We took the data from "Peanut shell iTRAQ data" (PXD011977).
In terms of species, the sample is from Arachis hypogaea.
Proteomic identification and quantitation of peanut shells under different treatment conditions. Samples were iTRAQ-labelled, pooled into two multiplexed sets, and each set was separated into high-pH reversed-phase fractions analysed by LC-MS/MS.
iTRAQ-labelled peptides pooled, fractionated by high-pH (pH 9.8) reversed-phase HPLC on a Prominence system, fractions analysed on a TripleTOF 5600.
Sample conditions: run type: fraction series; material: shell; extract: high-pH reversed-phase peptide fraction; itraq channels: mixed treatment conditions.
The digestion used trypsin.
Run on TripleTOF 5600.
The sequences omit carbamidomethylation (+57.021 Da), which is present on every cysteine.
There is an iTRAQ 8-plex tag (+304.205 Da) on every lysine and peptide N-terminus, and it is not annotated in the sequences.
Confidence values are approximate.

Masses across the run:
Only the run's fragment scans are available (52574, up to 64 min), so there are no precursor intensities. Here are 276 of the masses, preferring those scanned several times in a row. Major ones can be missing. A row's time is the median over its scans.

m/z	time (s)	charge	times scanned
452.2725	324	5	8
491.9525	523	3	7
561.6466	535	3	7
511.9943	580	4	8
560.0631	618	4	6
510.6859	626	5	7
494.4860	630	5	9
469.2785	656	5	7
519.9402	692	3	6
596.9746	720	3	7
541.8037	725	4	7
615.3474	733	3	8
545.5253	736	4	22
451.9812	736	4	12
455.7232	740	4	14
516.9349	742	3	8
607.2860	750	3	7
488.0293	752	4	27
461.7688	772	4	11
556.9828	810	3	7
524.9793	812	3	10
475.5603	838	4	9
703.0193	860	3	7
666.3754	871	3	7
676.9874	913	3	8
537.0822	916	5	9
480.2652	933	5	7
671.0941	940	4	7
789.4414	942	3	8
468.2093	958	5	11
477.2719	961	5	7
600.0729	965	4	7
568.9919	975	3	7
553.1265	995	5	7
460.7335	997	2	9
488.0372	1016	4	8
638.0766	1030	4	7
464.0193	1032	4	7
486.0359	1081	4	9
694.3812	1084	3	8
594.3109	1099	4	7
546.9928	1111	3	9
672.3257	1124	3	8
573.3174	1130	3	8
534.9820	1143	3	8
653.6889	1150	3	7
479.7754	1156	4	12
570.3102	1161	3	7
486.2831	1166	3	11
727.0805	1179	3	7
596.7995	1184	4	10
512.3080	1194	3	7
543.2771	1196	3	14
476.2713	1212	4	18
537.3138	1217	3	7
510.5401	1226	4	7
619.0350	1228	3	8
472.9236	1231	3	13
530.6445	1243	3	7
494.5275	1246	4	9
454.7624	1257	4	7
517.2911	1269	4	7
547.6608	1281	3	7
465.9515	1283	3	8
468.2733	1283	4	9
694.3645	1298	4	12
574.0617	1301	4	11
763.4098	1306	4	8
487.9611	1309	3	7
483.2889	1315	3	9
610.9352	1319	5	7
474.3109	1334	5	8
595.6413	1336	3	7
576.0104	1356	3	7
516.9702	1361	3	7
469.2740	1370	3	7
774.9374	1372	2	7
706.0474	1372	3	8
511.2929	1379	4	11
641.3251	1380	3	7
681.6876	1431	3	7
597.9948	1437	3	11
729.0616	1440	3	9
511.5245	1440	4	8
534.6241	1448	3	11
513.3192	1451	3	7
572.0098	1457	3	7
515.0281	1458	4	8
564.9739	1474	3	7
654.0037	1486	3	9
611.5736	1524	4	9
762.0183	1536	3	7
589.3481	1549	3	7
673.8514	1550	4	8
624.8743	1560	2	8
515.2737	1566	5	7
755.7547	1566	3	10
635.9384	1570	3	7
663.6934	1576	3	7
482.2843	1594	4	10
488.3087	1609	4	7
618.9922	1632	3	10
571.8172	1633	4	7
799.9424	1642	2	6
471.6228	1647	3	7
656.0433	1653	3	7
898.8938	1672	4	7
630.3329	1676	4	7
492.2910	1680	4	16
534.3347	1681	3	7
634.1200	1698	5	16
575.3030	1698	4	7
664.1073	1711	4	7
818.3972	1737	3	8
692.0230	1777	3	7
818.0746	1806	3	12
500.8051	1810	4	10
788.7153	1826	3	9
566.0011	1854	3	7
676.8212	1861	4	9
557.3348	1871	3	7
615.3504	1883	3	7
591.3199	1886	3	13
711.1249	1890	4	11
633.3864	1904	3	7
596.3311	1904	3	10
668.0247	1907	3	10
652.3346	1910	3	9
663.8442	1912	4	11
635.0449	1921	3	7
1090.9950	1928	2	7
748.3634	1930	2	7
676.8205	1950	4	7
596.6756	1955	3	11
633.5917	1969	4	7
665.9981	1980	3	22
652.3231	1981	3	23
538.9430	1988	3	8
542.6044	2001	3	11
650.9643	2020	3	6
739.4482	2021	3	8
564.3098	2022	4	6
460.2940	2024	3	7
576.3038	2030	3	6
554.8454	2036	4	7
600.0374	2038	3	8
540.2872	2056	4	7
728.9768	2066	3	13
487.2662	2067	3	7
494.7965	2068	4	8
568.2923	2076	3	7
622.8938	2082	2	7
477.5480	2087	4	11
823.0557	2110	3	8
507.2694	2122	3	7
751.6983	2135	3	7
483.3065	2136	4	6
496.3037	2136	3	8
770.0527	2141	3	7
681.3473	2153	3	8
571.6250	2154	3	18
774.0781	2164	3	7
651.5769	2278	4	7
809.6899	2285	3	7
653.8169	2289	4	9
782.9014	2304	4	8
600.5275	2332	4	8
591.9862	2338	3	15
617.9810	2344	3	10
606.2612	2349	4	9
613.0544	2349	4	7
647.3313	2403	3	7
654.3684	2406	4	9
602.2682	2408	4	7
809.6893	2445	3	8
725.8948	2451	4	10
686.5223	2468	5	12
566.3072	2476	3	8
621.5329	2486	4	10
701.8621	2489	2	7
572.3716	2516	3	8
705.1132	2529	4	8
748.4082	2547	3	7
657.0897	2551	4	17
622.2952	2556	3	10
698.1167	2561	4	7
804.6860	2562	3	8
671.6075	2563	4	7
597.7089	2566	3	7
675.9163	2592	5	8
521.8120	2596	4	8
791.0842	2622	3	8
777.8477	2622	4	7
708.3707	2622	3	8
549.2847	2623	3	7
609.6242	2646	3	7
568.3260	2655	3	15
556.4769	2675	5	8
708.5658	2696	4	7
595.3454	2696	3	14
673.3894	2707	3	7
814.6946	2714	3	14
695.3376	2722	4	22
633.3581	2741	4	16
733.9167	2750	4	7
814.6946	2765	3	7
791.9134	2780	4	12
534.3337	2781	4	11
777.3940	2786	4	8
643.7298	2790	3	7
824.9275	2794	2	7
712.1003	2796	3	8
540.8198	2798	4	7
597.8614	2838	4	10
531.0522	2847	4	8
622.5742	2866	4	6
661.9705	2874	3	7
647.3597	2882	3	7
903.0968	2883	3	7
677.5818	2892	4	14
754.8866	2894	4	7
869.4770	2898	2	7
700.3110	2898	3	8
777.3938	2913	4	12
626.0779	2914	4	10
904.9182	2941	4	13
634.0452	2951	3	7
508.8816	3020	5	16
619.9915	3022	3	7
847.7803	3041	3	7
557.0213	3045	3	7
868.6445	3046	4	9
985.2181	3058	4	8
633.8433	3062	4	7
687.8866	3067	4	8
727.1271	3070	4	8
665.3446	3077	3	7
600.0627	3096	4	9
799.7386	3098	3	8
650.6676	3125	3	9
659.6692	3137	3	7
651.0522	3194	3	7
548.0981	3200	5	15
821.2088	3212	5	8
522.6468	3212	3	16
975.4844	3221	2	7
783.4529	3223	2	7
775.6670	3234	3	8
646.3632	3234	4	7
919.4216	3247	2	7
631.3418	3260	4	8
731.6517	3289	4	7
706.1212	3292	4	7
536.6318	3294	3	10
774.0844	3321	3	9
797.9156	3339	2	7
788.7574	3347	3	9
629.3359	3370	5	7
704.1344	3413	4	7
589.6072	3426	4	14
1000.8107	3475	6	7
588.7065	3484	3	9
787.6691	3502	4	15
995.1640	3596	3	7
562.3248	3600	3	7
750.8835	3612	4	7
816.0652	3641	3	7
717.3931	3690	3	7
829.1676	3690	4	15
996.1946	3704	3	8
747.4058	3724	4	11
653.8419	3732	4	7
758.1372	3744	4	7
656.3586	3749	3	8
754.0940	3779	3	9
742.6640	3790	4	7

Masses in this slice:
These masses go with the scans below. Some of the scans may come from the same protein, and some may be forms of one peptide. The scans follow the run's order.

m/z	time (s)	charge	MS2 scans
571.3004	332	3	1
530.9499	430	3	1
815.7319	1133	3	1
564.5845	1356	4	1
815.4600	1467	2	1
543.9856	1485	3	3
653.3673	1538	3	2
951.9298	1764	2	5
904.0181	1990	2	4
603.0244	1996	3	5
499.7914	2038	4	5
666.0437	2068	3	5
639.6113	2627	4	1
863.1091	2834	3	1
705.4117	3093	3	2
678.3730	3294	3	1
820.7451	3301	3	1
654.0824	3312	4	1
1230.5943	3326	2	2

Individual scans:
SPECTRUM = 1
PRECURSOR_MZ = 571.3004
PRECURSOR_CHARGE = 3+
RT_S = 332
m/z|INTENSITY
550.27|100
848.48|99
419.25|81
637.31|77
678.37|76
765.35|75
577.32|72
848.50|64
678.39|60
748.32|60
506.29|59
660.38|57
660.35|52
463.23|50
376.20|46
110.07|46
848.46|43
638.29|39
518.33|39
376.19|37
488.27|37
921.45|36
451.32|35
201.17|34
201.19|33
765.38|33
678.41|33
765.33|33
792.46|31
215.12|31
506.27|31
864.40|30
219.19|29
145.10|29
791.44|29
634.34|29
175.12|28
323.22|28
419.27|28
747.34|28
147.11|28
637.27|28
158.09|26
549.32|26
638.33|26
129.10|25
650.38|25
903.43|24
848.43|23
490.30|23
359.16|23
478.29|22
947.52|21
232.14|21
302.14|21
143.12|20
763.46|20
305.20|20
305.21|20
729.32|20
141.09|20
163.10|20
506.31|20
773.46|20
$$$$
Possible peptides:
1. NSATLGVQSSSGSGR (99%)
Peak identities:
- y1-NH3, 158.09
- y1, 175.12
- y2, 232.14
- y3-NH3, 302.14
- y4-NH3, 359.16
- y4, 376.19
- b1, 419.25
- y5, 463.23
- a2, 478.29
- b2-H2O, 488.27
- b2, 506.29
- a3, 549.32
- y6, 550.27
- b3, 577.32
- y14-H2O++, 638.33
- a4, 650.38
- b4-H2O, 660.35
- b4, 678.37
- y8-H2O, 747.34
- y8-NH3, 748.32
- y8, 765.35
- b5-H2O, 773.46
- b6, 848.48
- y10-H2O, 903.43
- y10, 921.45

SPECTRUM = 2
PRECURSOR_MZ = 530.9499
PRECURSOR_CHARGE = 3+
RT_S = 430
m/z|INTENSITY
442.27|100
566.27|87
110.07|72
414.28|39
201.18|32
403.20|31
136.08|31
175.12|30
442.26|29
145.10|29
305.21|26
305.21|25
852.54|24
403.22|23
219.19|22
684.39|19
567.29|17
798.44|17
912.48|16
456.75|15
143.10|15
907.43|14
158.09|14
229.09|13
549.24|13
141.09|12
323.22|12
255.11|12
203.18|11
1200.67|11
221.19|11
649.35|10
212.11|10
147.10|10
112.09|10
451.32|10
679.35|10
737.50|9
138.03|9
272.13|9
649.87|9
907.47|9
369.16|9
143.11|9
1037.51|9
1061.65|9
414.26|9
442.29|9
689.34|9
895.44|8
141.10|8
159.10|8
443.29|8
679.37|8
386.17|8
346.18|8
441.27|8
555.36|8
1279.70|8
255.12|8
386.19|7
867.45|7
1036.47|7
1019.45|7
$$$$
Possible peptides:
1. HIENNIYGGNR (99%)
Peak identities:
- imm H, 110.07
- imm R-NH3, 112.09
- imm Y, 136.08
- y1-NH3, 158.09
- y1, 175.12
- internal NN, 229.09
- y2-NH3, 272.13
- y3, 346.18
- y4-NH3, 386.17
- y4, 403.20
- a1, 414.28
- b1, 442.27
- b5++, 456.75
- y5-NH3, 549.24
- b2, 555.36
- y5, 566.27
- y6, 679.35
- b3, 684.39
- b4, 798.44
- y8, 907.43
- b5, 912.48
- y9-NH3, 1019.45
- y9, 1036.47

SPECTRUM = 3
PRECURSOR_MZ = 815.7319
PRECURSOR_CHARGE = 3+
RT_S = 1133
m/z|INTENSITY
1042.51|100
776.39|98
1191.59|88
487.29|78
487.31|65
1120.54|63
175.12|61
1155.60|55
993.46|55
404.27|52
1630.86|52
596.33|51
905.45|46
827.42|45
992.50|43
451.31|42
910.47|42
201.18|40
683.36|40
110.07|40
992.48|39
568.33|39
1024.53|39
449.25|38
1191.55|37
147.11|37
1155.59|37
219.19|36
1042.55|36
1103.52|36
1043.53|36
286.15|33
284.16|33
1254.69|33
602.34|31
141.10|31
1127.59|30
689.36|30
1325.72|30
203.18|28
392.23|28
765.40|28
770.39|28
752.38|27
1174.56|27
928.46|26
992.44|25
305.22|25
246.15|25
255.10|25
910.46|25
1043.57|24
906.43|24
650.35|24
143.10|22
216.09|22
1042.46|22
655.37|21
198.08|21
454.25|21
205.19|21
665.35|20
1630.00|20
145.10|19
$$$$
Possible peptides:
1. SGFSSGTNLVAQSESSDAIQR (99%)
Peak identities:
- y1, 175.12
- y2-NH3, 286.15
- intact tag, 305.22
- y4, 487.31
- a3, 568.33
- b3, 596.33
- y5, 602.34
- b4-H2O, 665.35
- b4, 683.36
- y6, 689.36
- b5-H2O, 752.38
- b5, 770.39
- y7, 776.39
- b6, 827.42
- y8, 905.45
- b7-H2O, 910.46
- b7, 928.46
- y9, 992.48
- b8, 1042.51
- y10, 1120.54
- b9, 1155.60
- y11, 1191.55
- b10, 1254.69
- b11, 1325.72

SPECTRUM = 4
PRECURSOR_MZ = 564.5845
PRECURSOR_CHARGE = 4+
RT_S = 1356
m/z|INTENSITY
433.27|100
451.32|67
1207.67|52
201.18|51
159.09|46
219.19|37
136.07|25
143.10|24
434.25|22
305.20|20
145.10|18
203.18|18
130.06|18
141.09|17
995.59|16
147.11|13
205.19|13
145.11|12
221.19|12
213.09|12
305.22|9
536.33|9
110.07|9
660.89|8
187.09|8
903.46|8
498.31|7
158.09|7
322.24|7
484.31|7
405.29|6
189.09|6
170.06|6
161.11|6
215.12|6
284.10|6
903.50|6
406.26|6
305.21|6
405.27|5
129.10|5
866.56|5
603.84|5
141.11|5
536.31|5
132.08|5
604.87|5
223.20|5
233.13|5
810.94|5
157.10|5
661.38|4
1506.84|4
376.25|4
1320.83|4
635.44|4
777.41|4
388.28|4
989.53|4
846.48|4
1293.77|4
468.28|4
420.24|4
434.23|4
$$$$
Possible peptides:
1. EKEPDIWNAIK (99%)
Peak identities:
- imm W, 159.09
- a1, 406.26
- b1, 434.25
- y1, 451.32
- y5++, 468.28
- y3, 635.44
- b6++, 660.89
- b8++, 810.94
- b9++, 846.48
- b2, 866.56
- b3, 995.59
- b5, 1207.67
- b7, 1506.84

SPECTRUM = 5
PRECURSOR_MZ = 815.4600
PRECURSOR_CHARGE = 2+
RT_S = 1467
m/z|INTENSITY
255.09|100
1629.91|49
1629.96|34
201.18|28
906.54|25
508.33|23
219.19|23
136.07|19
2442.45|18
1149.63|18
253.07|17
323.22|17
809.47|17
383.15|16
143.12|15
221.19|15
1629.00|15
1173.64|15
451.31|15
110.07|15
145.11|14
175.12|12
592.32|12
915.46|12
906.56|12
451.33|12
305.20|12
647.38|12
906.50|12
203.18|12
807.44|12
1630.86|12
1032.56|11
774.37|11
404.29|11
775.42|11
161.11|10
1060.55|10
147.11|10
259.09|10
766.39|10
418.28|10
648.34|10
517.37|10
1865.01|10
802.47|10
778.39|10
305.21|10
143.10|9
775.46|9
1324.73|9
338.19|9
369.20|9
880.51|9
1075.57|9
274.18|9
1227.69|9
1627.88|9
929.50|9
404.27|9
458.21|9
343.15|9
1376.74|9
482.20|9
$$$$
Possible peptides:
1. VLVVHADVFGNR (90%)
Peak identities:
- imm H, 110.07
- y1, 175.12
- intact tag, 305.21
- b1, 404.29
- b2, 517.37
- y5, 592.32
- y7, 778.39
- y8, 915.46
- precursor, 1629.96

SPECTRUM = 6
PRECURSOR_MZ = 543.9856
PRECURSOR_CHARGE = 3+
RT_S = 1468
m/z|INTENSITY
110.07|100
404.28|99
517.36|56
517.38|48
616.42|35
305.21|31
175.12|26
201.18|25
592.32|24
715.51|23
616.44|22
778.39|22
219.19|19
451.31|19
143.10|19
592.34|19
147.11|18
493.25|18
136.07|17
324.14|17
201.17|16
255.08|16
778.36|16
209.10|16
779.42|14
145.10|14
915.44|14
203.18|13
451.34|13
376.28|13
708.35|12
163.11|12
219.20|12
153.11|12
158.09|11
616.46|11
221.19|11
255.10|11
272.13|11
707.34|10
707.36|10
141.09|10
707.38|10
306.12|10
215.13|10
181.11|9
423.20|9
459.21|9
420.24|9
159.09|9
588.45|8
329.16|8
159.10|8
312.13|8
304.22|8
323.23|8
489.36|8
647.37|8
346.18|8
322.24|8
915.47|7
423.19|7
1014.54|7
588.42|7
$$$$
Same neutral mass as scan 5, in a different charge state and at about the same time. Shared peaks include scan 5's b2, y1, y5, y7 and y8.
Possible peptides:
1. VLVVHADVFGNR (99%)
Peak identities:
- imm H, 110.07
- y1-NH3, 158.09
- y1, 175.12
- internal HA-CO, 181.11
- internal HA, 209.10
- y2-NH3, 272.13
- y3-NH3, 329.16
- y3, 346.18
- a1, 376.28
- b1, 404.28
- a2, 489.36
- y4, 493.25
- b2, 517.36
- y5, 592.32
- b3, 616.44
- y6, 707.34
- b4, 715.51
- y7, 778.39
- y8, 915.44

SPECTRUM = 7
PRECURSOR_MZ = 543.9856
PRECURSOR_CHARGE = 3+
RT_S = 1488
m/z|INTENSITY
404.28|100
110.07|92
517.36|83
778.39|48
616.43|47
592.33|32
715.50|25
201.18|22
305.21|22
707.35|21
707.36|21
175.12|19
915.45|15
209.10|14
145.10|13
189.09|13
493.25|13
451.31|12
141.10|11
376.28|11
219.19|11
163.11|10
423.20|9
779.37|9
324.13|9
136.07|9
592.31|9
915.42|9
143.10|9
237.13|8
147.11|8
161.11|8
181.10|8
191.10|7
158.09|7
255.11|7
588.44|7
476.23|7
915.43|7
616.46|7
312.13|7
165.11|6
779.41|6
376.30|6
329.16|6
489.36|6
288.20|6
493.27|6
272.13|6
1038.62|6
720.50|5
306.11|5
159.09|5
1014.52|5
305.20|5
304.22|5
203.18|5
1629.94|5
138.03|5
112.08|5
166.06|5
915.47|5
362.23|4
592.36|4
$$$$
The same precursor as scan 6 and at about the same time. Recurring here: scan 6's b3, b4, y1, y4, y5, y6, y7 and y8.
Possible peptides:
1. VLVVHADVFGNR (99%)
Peak identities:
- imm H, 110.07
- y1-NH3, 158.09
- y1, 175.12
- internal HA, 209.10
- y2-NH3, 272.13
- intact tag, 305.21
- y3-NH3, 329.16
- a1, 376.28
- b1, 404.28
- internal VHAD, 423.20
- y4-NH3, 476.23
- a2, 489.36
- y4, 493.25
- b2, 517.36
- a3, 588.44
- y5, 592.33
- b3, 616.43
- y6, 707.35
- b4, 715.50
- y7, 778.39
- y8, 915.45
- y9, 1014.52
- b7, 1038.62
- precursor, 1629.94

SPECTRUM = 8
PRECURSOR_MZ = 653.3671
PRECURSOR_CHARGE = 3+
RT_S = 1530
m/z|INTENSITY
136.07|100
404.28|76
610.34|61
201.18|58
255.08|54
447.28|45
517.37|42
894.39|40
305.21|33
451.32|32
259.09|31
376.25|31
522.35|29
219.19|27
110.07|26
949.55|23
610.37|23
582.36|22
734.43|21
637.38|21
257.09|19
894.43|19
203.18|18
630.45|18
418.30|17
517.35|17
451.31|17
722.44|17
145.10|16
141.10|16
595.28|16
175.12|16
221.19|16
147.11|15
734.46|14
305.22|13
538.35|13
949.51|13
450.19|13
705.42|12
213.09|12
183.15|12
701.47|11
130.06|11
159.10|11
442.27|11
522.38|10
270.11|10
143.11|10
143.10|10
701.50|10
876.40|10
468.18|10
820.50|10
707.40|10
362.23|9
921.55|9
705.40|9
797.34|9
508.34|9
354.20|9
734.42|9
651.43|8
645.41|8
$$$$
Possible peptides:
1. AAYPIEYIPNAK (99%)
Peak identities:
- imm Y, 136.07
- b1, 376.25
- b2, 447.28
- y1, 451.32
- y2, 522.35
- a3, 582.36
- b3, 610.34
- b4, 707.40
- b6, 949.51

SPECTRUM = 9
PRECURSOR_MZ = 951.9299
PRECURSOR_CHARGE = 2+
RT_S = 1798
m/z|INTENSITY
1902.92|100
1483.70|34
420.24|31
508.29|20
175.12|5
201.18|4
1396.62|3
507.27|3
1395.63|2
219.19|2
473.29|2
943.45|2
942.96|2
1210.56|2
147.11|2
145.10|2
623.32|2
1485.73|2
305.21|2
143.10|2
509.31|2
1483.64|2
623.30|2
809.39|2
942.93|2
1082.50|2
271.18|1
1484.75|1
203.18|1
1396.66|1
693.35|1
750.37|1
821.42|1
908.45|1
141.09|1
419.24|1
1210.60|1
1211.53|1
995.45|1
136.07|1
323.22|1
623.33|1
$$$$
Possible peptides:
1. DDGTDHHCEIPFR (30%)
Peak identities:
- y1, 175.12
- y3, 419.24
- b1, 420.24
- a2, 507.27
- b4, 693.35
- precursor-H2O++, 942.93
- b7, 1082.50
- y9, 1210.56
- y12, 1483.64

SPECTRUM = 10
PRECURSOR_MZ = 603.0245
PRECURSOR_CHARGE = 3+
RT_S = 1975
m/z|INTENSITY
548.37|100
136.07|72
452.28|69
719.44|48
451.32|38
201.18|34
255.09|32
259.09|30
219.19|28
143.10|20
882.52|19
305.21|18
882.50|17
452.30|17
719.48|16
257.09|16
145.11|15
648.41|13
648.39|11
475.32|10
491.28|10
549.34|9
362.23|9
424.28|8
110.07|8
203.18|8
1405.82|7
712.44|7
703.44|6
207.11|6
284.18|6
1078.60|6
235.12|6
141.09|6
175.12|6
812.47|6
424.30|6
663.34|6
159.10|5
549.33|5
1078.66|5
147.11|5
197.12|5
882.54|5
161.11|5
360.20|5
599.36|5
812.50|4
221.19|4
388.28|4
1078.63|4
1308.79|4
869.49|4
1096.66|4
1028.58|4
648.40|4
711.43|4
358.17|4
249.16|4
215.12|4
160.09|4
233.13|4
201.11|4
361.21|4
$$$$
Possible peptides:
1. FPVAYITYPK (99%)
Peak identities:
- imm Y, 136.07
- a1, 424.28
- y1, 451.32
- b1, 452.28
- y2, 548.37
- b2, 549.33
- b3, 648.40
- y3, 711.43
- b4, 719.44
- y4, 812.47
- b5, 882.50
- b7-H2O, 1078.63

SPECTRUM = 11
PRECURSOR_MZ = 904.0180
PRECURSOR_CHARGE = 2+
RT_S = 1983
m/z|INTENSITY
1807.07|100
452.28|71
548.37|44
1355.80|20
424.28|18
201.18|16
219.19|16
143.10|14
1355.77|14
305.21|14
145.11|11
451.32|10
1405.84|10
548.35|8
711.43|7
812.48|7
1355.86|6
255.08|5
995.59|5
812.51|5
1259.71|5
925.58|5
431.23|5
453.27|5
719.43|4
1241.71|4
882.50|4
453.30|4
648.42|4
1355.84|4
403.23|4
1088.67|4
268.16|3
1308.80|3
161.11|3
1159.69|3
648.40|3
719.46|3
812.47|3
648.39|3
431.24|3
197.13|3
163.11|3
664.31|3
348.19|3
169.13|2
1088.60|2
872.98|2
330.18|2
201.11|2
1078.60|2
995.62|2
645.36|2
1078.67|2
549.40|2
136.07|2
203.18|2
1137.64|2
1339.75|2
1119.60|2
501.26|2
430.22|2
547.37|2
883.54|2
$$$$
The same neutral mass as scan 10, in a different charge state and at about the same time. Recurring here: scan 10's b1, b3, b4, b5, y1, y2, y3 and y4.
Possible peptides:
1. FPVAYITYPK (99%)
Peak identities:
- imm Y, 136.07
- intact tag, 305.21
- internal AYI, 348.19
- a1, 424.28
- internal PVAY, 431.23
- y1, 451.32
- b1, 452.28
- y2, 548.37
- internal PVAYIT, 645.36
- b3, 648.40
- y3, 711.43
- b4, 719.43
- y4, 812.48
- b5, 882.50
- y5, 925.58
- b6, 995.59
- y8-NH3, 1241.71
- b8, 1259.71
- y9, 1355.80

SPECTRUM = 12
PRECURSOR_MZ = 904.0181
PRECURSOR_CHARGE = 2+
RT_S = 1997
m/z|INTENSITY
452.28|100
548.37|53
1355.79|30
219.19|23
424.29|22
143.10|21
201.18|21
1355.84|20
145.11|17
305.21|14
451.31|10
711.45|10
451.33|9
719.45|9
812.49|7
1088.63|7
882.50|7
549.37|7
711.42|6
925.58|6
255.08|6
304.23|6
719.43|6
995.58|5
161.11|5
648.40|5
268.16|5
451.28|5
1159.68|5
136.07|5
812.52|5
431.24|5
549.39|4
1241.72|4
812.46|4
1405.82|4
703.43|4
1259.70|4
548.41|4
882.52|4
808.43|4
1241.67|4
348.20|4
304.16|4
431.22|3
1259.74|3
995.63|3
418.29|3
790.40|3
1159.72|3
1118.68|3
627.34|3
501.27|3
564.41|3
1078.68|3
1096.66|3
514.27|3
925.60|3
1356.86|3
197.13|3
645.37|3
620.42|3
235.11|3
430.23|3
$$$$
Same precursor as scan 11 and at about the same time. Recurring here: that scan's b4, b5, b6, b8, y2, y4, y5 and y9.
Possible peptides:
1. FPVAYITYPK (99%)
Peak identities:
- internal AY, 235.11
- internal PVA, 268.16
- intact tag, 305.21
- a1, 424.29
- b1, 452.28
- y2, 548.37
- a3, 620.42
- b3, 648.40
- b4, 719.45
- y4, 812.49
- b5, 882.50
- y5, 925.58
- b6, 995.58
- y6, 1088.63
- y7, 1159.68
- b8-H2O, 1241.67
- y8-NH3, 1241.72
- b8, 1259.70
- y9, 1355.79

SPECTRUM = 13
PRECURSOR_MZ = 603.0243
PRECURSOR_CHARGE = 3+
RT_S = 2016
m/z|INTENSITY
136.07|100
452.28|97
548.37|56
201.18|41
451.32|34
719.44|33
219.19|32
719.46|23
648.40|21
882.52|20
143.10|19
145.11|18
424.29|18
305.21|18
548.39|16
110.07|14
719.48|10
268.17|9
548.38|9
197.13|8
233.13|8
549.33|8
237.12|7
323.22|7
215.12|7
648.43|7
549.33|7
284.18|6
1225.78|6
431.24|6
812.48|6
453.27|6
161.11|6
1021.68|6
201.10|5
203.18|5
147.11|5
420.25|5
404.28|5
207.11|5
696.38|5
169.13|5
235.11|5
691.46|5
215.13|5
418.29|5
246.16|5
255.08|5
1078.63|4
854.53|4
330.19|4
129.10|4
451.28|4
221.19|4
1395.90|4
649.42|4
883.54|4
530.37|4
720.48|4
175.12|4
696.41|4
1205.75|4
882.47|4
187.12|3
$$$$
Same precursor as scan 10. Recurring here: that scan's b1, b2, b3, b4, b5, y1, y2 and y4.
Possible peptides:
1. FPVAYITYPK (99%)
Peak identities:
- imm Y, 136.07
- internal PV, 197.13
- internal AY, 235.11
- internal PVA, 268.17
- intact tag, 305.21
- y8+++, 420.25
- a1, 424.29
- y1, 451.32
- b1, 452.28
- y2, 548.37
- b2, 549.33
- b3, 648.40
- b4, 719.44
- y4, 812.48
- b5, 882.52
- b7-H2O, 1078.63

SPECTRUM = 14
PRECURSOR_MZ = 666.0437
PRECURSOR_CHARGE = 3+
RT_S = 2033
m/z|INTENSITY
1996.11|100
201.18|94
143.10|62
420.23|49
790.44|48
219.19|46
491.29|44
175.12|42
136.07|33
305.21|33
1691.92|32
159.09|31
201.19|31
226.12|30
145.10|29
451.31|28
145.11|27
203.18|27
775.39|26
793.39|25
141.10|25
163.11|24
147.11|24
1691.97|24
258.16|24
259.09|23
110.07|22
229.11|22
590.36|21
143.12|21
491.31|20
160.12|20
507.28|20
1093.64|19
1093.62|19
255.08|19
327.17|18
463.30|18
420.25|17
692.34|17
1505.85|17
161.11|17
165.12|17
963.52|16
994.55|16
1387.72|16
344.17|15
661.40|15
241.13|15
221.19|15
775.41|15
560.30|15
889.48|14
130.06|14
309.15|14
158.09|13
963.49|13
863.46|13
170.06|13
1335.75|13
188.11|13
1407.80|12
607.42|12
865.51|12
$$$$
Possible peptides:
1. WVAEIVEEEKR (99%)
Peak identities:
- y1-NH3, 158.09
- imm W, 159.09
- y1, 175.12
- intact tag, 305.21
- a1, 463.30
- b1, 491.29
- b2, 590.36
- y2, 607.42
- b3, 661.40
- b4, 790.44
- y4, 865.51
- y5, 994.55
- y6, 1093.62
- y8, 1335.75
- y10, 1505.85

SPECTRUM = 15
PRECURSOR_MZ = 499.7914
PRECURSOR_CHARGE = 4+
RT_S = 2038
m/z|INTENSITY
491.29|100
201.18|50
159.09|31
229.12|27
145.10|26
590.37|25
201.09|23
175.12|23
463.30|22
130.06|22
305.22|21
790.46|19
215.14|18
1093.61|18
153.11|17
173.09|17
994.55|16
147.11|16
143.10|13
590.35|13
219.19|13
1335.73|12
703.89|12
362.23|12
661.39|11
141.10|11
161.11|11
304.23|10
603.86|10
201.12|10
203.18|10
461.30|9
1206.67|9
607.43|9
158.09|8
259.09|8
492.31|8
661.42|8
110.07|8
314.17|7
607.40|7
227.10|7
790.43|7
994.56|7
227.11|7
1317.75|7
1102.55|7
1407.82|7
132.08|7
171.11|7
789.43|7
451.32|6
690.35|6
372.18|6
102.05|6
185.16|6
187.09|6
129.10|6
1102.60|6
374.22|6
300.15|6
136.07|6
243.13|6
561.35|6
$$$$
The same neutral mass as scan 14, in a different charge state and at about the same time. Shared peaks include that scan's b1, b2, b3, b4, y1, y5, y6 and y8.
Possible peptides:
1. WVAEIVEEEKR (99%)
Peak identities:
- imm E, 102.05
- y1-NH3, 158.09
- imm W, 159.09
- y1, 175.12
- internal VAE, 300.15
- internal AEI, 314.17
- a1, 463.30
- b1, 491.29
- b2, 590.37
- y7++, 603.86
- b3, 661.39
- y9++, 703.89
- b4, 790.43
- y5, 994.55
- y6, 1093.61
- y8-H2O, 1317.75
- y8, 1335.73

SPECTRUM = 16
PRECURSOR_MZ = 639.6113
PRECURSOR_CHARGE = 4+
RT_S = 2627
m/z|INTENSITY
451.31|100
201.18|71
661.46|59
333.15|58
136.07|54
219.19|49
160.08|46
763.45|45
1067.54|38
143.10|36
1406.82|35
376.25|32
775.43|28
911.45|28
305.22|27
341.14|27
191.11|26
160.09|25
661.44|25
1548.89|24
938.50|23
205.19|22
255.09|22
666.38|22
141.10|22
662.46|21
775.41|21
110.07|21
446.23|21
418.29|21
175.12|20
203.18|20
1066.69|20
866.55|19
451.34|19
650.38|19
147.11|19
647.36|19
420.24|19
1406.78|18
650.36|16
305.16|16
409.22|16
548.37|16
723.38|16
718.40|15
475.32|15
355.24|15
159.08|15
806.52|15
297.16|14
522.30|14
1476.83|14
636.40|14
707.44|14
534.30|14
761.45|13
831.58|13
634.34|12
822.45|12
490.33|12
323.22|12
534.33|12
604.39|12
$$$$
Possible peptides:
1. KELSPQDAAMLIQISFR (99%)
Peak identities:
- y1, 175.12
- y2-NH3, 305.16
- intact tag, 305.22
- y3, 409.22
- b3++, 490.33
- y4, 522.30
- y5, 650.36
- y6, 763.45
- b2, 866.55
- b4, 1066.69
- b7, 1406.82
- b9, 1548.89

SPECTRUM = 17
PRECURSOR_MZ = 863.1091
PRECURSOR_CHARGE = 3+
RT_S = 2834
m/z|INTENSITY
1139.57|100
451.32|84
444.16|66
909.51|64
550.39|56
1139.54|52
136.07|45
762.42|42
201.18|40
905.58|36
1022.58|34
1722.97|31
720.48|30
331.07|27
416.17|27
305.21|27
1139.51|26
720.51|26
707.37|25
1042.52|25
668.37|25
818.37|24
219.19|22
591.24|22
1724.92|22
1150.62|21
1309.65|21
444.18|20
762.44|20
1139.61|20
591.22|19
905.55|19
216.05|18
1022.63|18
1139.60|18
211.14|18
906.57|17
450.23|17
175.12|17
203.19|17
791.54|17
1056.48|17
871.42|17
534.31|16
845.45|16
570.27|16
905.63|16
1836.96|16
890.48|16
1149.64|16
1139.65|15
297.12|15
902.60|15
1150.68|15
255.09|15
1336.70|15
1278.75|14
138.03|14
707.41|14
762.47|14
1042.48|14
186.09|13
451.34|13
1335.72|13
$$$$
Possible peptides:
1. TQLDFLQQGLPGYDQFGISR (99%)
Peak identities:
- imm Y, 136.07
- y1, 175.12
- intact tag, 305.21
- b2, 534.31
- y10++, 570.27
- y6, 707.37
- b4, 762.42
- b5, 909.51
- b6, 1022.58
- y9, 1042.48
- y10, 1139.54
- b7, 1150.62
- y12, 1309.65
- b9, 1335.72

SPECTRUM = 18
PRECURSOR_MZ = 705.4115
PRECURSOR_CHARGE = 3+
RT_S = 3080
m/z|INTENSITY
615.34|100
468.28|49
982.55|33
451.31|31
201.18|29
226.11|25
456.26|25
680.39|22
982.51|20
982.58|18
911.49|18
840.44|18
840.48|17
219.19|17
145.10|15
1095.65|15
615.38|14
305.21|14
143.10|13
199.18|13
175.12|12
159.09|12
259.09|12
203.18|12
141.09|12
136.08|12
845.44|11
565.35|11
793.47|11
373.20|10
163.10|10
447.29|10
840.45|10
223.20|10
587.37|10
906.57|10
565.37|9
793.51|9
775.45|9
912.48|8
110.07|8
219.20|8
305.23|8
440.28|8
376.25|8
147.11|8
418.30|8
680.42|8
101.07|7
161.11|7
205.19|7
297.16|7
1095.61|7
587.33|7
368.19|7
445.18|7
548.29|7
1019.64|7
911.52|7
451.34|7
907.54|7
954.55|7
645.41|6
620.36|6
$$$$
Possible peptides:
1. YFPQAAILLLDNK (99%)
Peak identities:
- imm Q, 101.07
- imm Y, 136.08
- internal PQAA, 368.19
- a1, 440.28
- y1, 451.31
- b1, 468.28
- b2, 615.34
- y3, 680.39
- y4-H2O, 775.45
- y4, 793.47
- b4, 840.45
- b5, 911.49
- y6, 1019.64
- b7, 1095.61

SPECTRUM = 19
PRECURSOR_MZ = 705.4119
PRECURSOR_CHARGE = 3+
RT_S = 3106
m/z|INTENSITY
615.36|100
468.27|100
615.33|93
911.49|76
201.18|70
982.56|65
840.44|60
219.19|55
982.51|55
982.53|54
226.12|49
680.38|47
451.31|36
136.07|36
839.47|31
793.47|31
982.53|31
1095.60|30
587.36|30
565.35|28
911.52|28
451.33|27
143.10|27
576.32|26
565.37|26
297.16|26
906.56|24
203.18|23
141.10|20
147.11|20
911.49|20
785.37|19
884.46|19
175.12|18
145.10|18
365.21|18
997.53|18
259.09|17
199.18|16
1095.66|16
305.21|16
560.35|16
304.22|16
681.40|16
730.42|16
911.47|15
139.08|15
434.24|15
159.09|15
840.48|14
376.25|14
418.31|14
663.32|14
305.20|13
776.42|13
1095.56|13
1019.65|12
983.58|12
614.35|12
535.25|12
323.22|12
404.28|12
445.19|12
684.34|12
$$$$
Same precursor as scan 18 and at about the same time. The peaks in common include that scan's b2, b4, b5, b7, y1, y3, y4 and y6.
Possible peptides:
1. YFPQAAILLLDNK (99%)
Peak identities:
- imm Y, 136.07
- internal PQA, 297.16
- intact tag, 305.21
- y1, 451.31
- b1, 468.27
- y2, 565.35
- a2, 587.36
- b2, 615.36
- y3, 680.38
- y4, 793.47
- b4, 840.44
- y5, 906.56
- b5, 911.49
- b6, 982.53
- y6, 1019.65
- b7, 1095.60

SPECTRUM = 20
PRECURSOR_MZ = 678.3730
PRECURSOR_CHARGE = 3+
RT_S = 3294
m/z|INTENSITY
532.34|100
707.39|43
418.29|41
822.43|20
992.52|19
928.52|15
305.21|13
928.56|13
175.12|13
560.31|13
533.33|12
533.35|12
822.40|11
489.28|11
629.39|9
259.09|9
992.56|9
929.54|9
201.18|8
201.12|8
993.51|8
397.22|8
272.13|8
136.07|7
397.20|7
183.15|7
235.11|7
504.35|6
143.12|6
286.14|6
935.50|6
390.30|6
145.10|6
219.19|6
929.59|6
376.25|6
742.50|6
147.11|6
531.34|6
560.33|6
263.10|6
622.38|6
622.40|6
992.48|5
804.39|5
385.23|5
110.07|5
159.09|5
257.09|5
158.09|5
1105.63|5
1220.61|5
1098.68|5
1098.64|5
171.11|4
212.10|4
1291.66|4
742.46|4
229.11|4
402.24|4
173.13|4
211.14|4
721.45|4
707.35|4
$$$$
Possible peptides:
1. INPLADIGIDFASINR (99%)
Peak identities:
- internal IG-CO, 143.12
- y1-NH3, 158.09
- internal IG, 171.11
- y1, 175.12
- internal PL-CO, 183.15
- internal PL, 211.14
- internal NP, 212.10
- internal DF, 263.10
- y2-NH3, 272.13
- intact tag, 305.21
- a1, 390.30
- y3, 402.24
- b1, 418.29
- y4, 489.28
- a2, 504.35
- b2, 532.34
- y5, 560.31
- b3, 629.39
- y6, 707.39
- b4, 742.46
- y7-H2O, 804.39
- y7, 822.40
- b6, 928.56
- y8, 935.50
- y9, 992.52
- b8, 1098.64
- y11, 1220.61
- y12, 1291.66

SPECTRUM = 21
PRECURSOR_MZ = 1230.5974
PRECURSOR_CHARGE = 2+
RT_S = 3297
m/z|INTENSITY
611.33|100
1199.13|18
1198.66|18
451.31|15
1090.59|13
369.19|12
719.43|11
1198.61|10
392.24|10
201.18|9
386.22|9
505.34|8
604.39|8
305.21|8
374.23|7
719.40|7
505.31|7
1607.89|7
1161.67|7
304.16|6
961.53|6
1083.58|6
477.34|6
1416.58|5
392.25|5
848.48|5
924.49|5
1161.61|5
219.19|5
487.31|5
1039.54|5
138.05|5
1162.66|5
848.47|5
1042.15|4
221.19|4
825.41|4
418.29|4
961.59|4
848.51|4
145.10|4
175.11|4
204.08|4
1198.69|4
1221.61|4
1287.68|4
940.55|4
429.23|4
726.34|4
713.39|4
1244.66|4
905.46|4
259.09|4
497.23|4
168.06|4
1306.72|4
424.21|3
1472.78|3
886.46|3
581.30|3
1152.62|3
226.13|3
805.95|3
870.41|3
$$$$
Possible peptides:
1. SIVDELEAM(+15.99)LDVVDPQPGGR (99%)
Peak identities:
- y4-NH3, 369.19
- y4, 386.22
- a2, 477.34
- b2-H2O, 487.31
- b3, 604.39
- y6, 611.33
- b4, 719.43
- y7, 726.34
- y8, 825.41
- b5, 848.47
- y9, 924.49
- b6, 961.53
- b7, 1090.59
- y11, 1152.62
- b8, 1161.61
- precursor-H2O++, 1221.61
- b11-CH4SO, 1472.78

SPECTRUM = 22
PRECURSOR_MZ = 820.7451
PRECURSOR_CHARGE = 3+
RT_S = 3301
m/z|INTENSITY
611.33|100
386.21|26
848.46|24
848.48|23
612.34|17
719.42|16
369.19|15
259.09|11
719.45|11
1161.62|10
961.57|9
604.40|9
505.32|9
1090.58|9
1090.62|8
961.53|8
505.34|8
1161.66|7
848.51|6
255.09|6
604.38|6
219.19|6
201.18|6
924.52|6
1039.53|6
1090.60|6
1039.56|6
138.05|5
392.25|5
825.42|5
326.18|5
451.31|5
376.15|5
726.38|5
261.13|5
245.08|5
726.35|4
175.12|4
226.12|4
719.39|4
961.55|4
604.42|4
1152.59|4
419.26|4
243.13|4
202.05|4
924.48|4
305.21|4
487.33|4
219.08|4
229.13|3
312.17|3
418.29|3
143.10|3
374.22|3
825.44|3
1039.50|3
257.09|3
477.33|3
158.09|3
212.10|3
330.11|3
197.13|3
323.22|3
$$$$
The same neutral mass as scan 21, in a different charge state and at about the same time. Shared peaks include scan 21's b6, b7, b8, y4, y6, y7, y8 and y9.
Possible peptides:
1. SIVDELEAM(+15.99)LDVVDPQPGGR (99%)
Peak identities:
- y1-NH3, 158.09
- y1, 175.12
- internal PGG, 212.10
- internal PQ, 226.12
- internal EL, 243.13
- internal DE, 245.08
- internal M(+15.99)L, 261.13
- intact tag, 305.21
- y4-NH3, 369.19
- internal M(+15.99)LD, 376.15
- y4, 386.21
- b1, 392.25
- a2, 477.33
- b2-H2O, 487.33
- b2, 505.34
- b3, 604.40
- y6, 611.33
- b4, 719.42
- y7, 726.35
- y8, 825.42
- b5, 848.46
- y9, 924.48
- b6, 961.55
- y10, 1039.53
- b7, 1090.60
- y11, 1152.59
- b8, 1161.62

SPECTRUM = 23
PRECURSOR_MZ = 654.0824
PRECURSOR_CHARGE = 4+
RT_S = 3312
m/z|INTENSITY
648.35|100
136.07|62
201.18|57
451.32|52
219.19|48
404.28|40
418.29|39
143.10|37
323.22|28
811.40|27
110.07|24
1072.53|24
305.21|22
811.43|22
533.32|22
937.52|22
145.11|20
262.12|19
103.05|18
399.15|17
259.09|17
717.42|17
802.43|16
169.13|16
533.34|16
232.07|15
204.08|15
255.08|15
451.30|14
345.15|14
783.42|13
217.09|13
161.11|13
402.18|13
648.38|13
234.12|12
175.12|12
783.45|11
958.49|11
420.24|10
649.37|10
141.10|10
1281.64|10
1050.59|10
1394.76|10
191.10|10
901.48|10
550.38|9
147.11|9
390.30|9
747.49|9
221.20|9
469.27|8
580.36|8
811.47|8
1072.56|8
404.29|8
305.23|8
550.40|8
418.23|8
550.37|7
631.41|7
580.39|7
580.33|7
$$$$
Possible peptides:
1. IDDYFNFLCALGYHEK (99%)
Peak identities:
- imm Y, 136.07
- a1, 390.30
- internal CALG, 402.18
- b1, 418.29
- y1, 451.32
- b2, 533.32
- y2, 580.36
- b3, 648.35
- y3, 717.42
- a4, 783.42
- b4, 811.40
- y5, 937.52
- b5, 958.49
- y6, 1050.59
- b6, 1072.53
- y8, 1281.64
- y9, 1394.76

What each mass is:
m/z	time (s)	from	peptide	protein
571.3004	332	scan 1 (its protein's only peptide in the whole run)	NSATLGVQSSSGSGR	Proline-rich protein PRCC (A0A445AUX9) (rests on one peptide)
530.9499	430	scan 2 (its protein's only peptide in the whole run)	HIENNIYGGNR	starch synthase (A0A444X849) (rests on one peptide)
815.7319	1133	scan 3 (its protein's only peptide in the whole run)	SGFSSGTNLVAQSESSDAIQR	GYF domain-containing protein (A0A444YSH4) (rests on one peptide)
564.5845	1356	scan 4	EKEPDIWNAIK	phosphoenolpyruvate carboxykinase (ATP) (A0A445C8Y2)
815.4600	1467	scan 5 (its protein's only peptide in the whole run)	VLVVHADVFGNR	SMP-30/Gluconolactonase/LRE-like region domain-containing protein (A0A444XHY4) (rests on one peptide)
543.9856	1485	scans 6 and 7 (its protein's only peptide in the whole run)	VLVVHADVFGNR	SMP-30/Gluconolactonase/LRE-like region domain-containing protein (A0A444XHY4) (rests on one peptide)
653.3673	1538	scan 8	AAYPIEYIPNAK	phosphoenolpyruvate carboxykinase (ATP) (A0A445C8Y2)
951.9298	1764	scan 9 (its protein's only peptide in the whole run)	DDGTDHHCEIPFR (only a guess)	Disease resistance protein (A0A445E6M0), if the peptide is right (rests on one peptide)
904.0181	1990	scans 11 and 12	FPVAYITYPK	Subtilisin-like protease SBT5.3 (A0A445DKS8)
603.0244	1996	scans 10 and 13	FPVAYITYPK	Subtilisin-like protease SBT5.3 (A0A445DKS8)
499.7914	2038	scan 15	WVAEIVEEEKR	BAG domain-containing protein (A0A445A6Q1)
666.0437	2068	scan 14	WVAEIVEEEKR	BAG domain-containing protein (A0A445A6Q1)
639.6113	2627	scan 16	KELSPQDAAMLIQISFR	BAG domain-containing protein (A0A445A6Q1)
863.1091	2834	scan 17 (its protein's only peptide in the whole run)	TQLDFLQQGLPGYDQFGISR	Endonuclease/exonuclease/phosphatase domain-containing protein (A0A445AVE3) (rests on one peptide)
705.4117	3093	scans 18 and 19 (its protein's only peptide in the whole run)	YFPQAAILLLDNK	MPN domain-containing protein (A0A445C2Z7) (rests on one peptide)
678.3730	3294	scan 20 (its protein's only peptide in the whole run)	INPLADIGIDFASINR	ENTH domain-containing protein (A0A445BDI9) (rests on one peptide)
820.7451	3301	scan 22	SIVDELEAM(+15.99)LDVVDPQPGGR	BAG domain-containing protein (A0A445A6Q1)
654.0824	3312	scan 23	IDDYFNFLCALGYHEK	a variant or close relative of Subtilisin-like protease SBT5.3 (A0A445DKS8)
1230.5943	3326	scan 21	SIVDELEAM(+15.99)LDVVDPQPGGR	BAG domain-containing protein (A0A445A6Q1)

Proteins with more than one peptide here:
- Scans 4 and 8: 2 peptides of phosphoenolpyruvate carboxykinase (ATP) (Ahy_A07g033333, A0A445C8Y2). These scans cover residues 411-421 and 454-465 of its 669 residues.
- Scans 10, 11, 12, 13 and 23: 2 peptides of Subtilisin-like protease SBT5.3 (Ahy_A04g021562, A0A445DKS8) or of its close relatives.
- Scans 14, 15, 16, 21 and 22: 3 peptides of BAG domain-containing protein (Ahy_B03g067376, A0A445A6Q1). These scans cover residues 155-165, 285-301 and 377-396 of its 440 residues.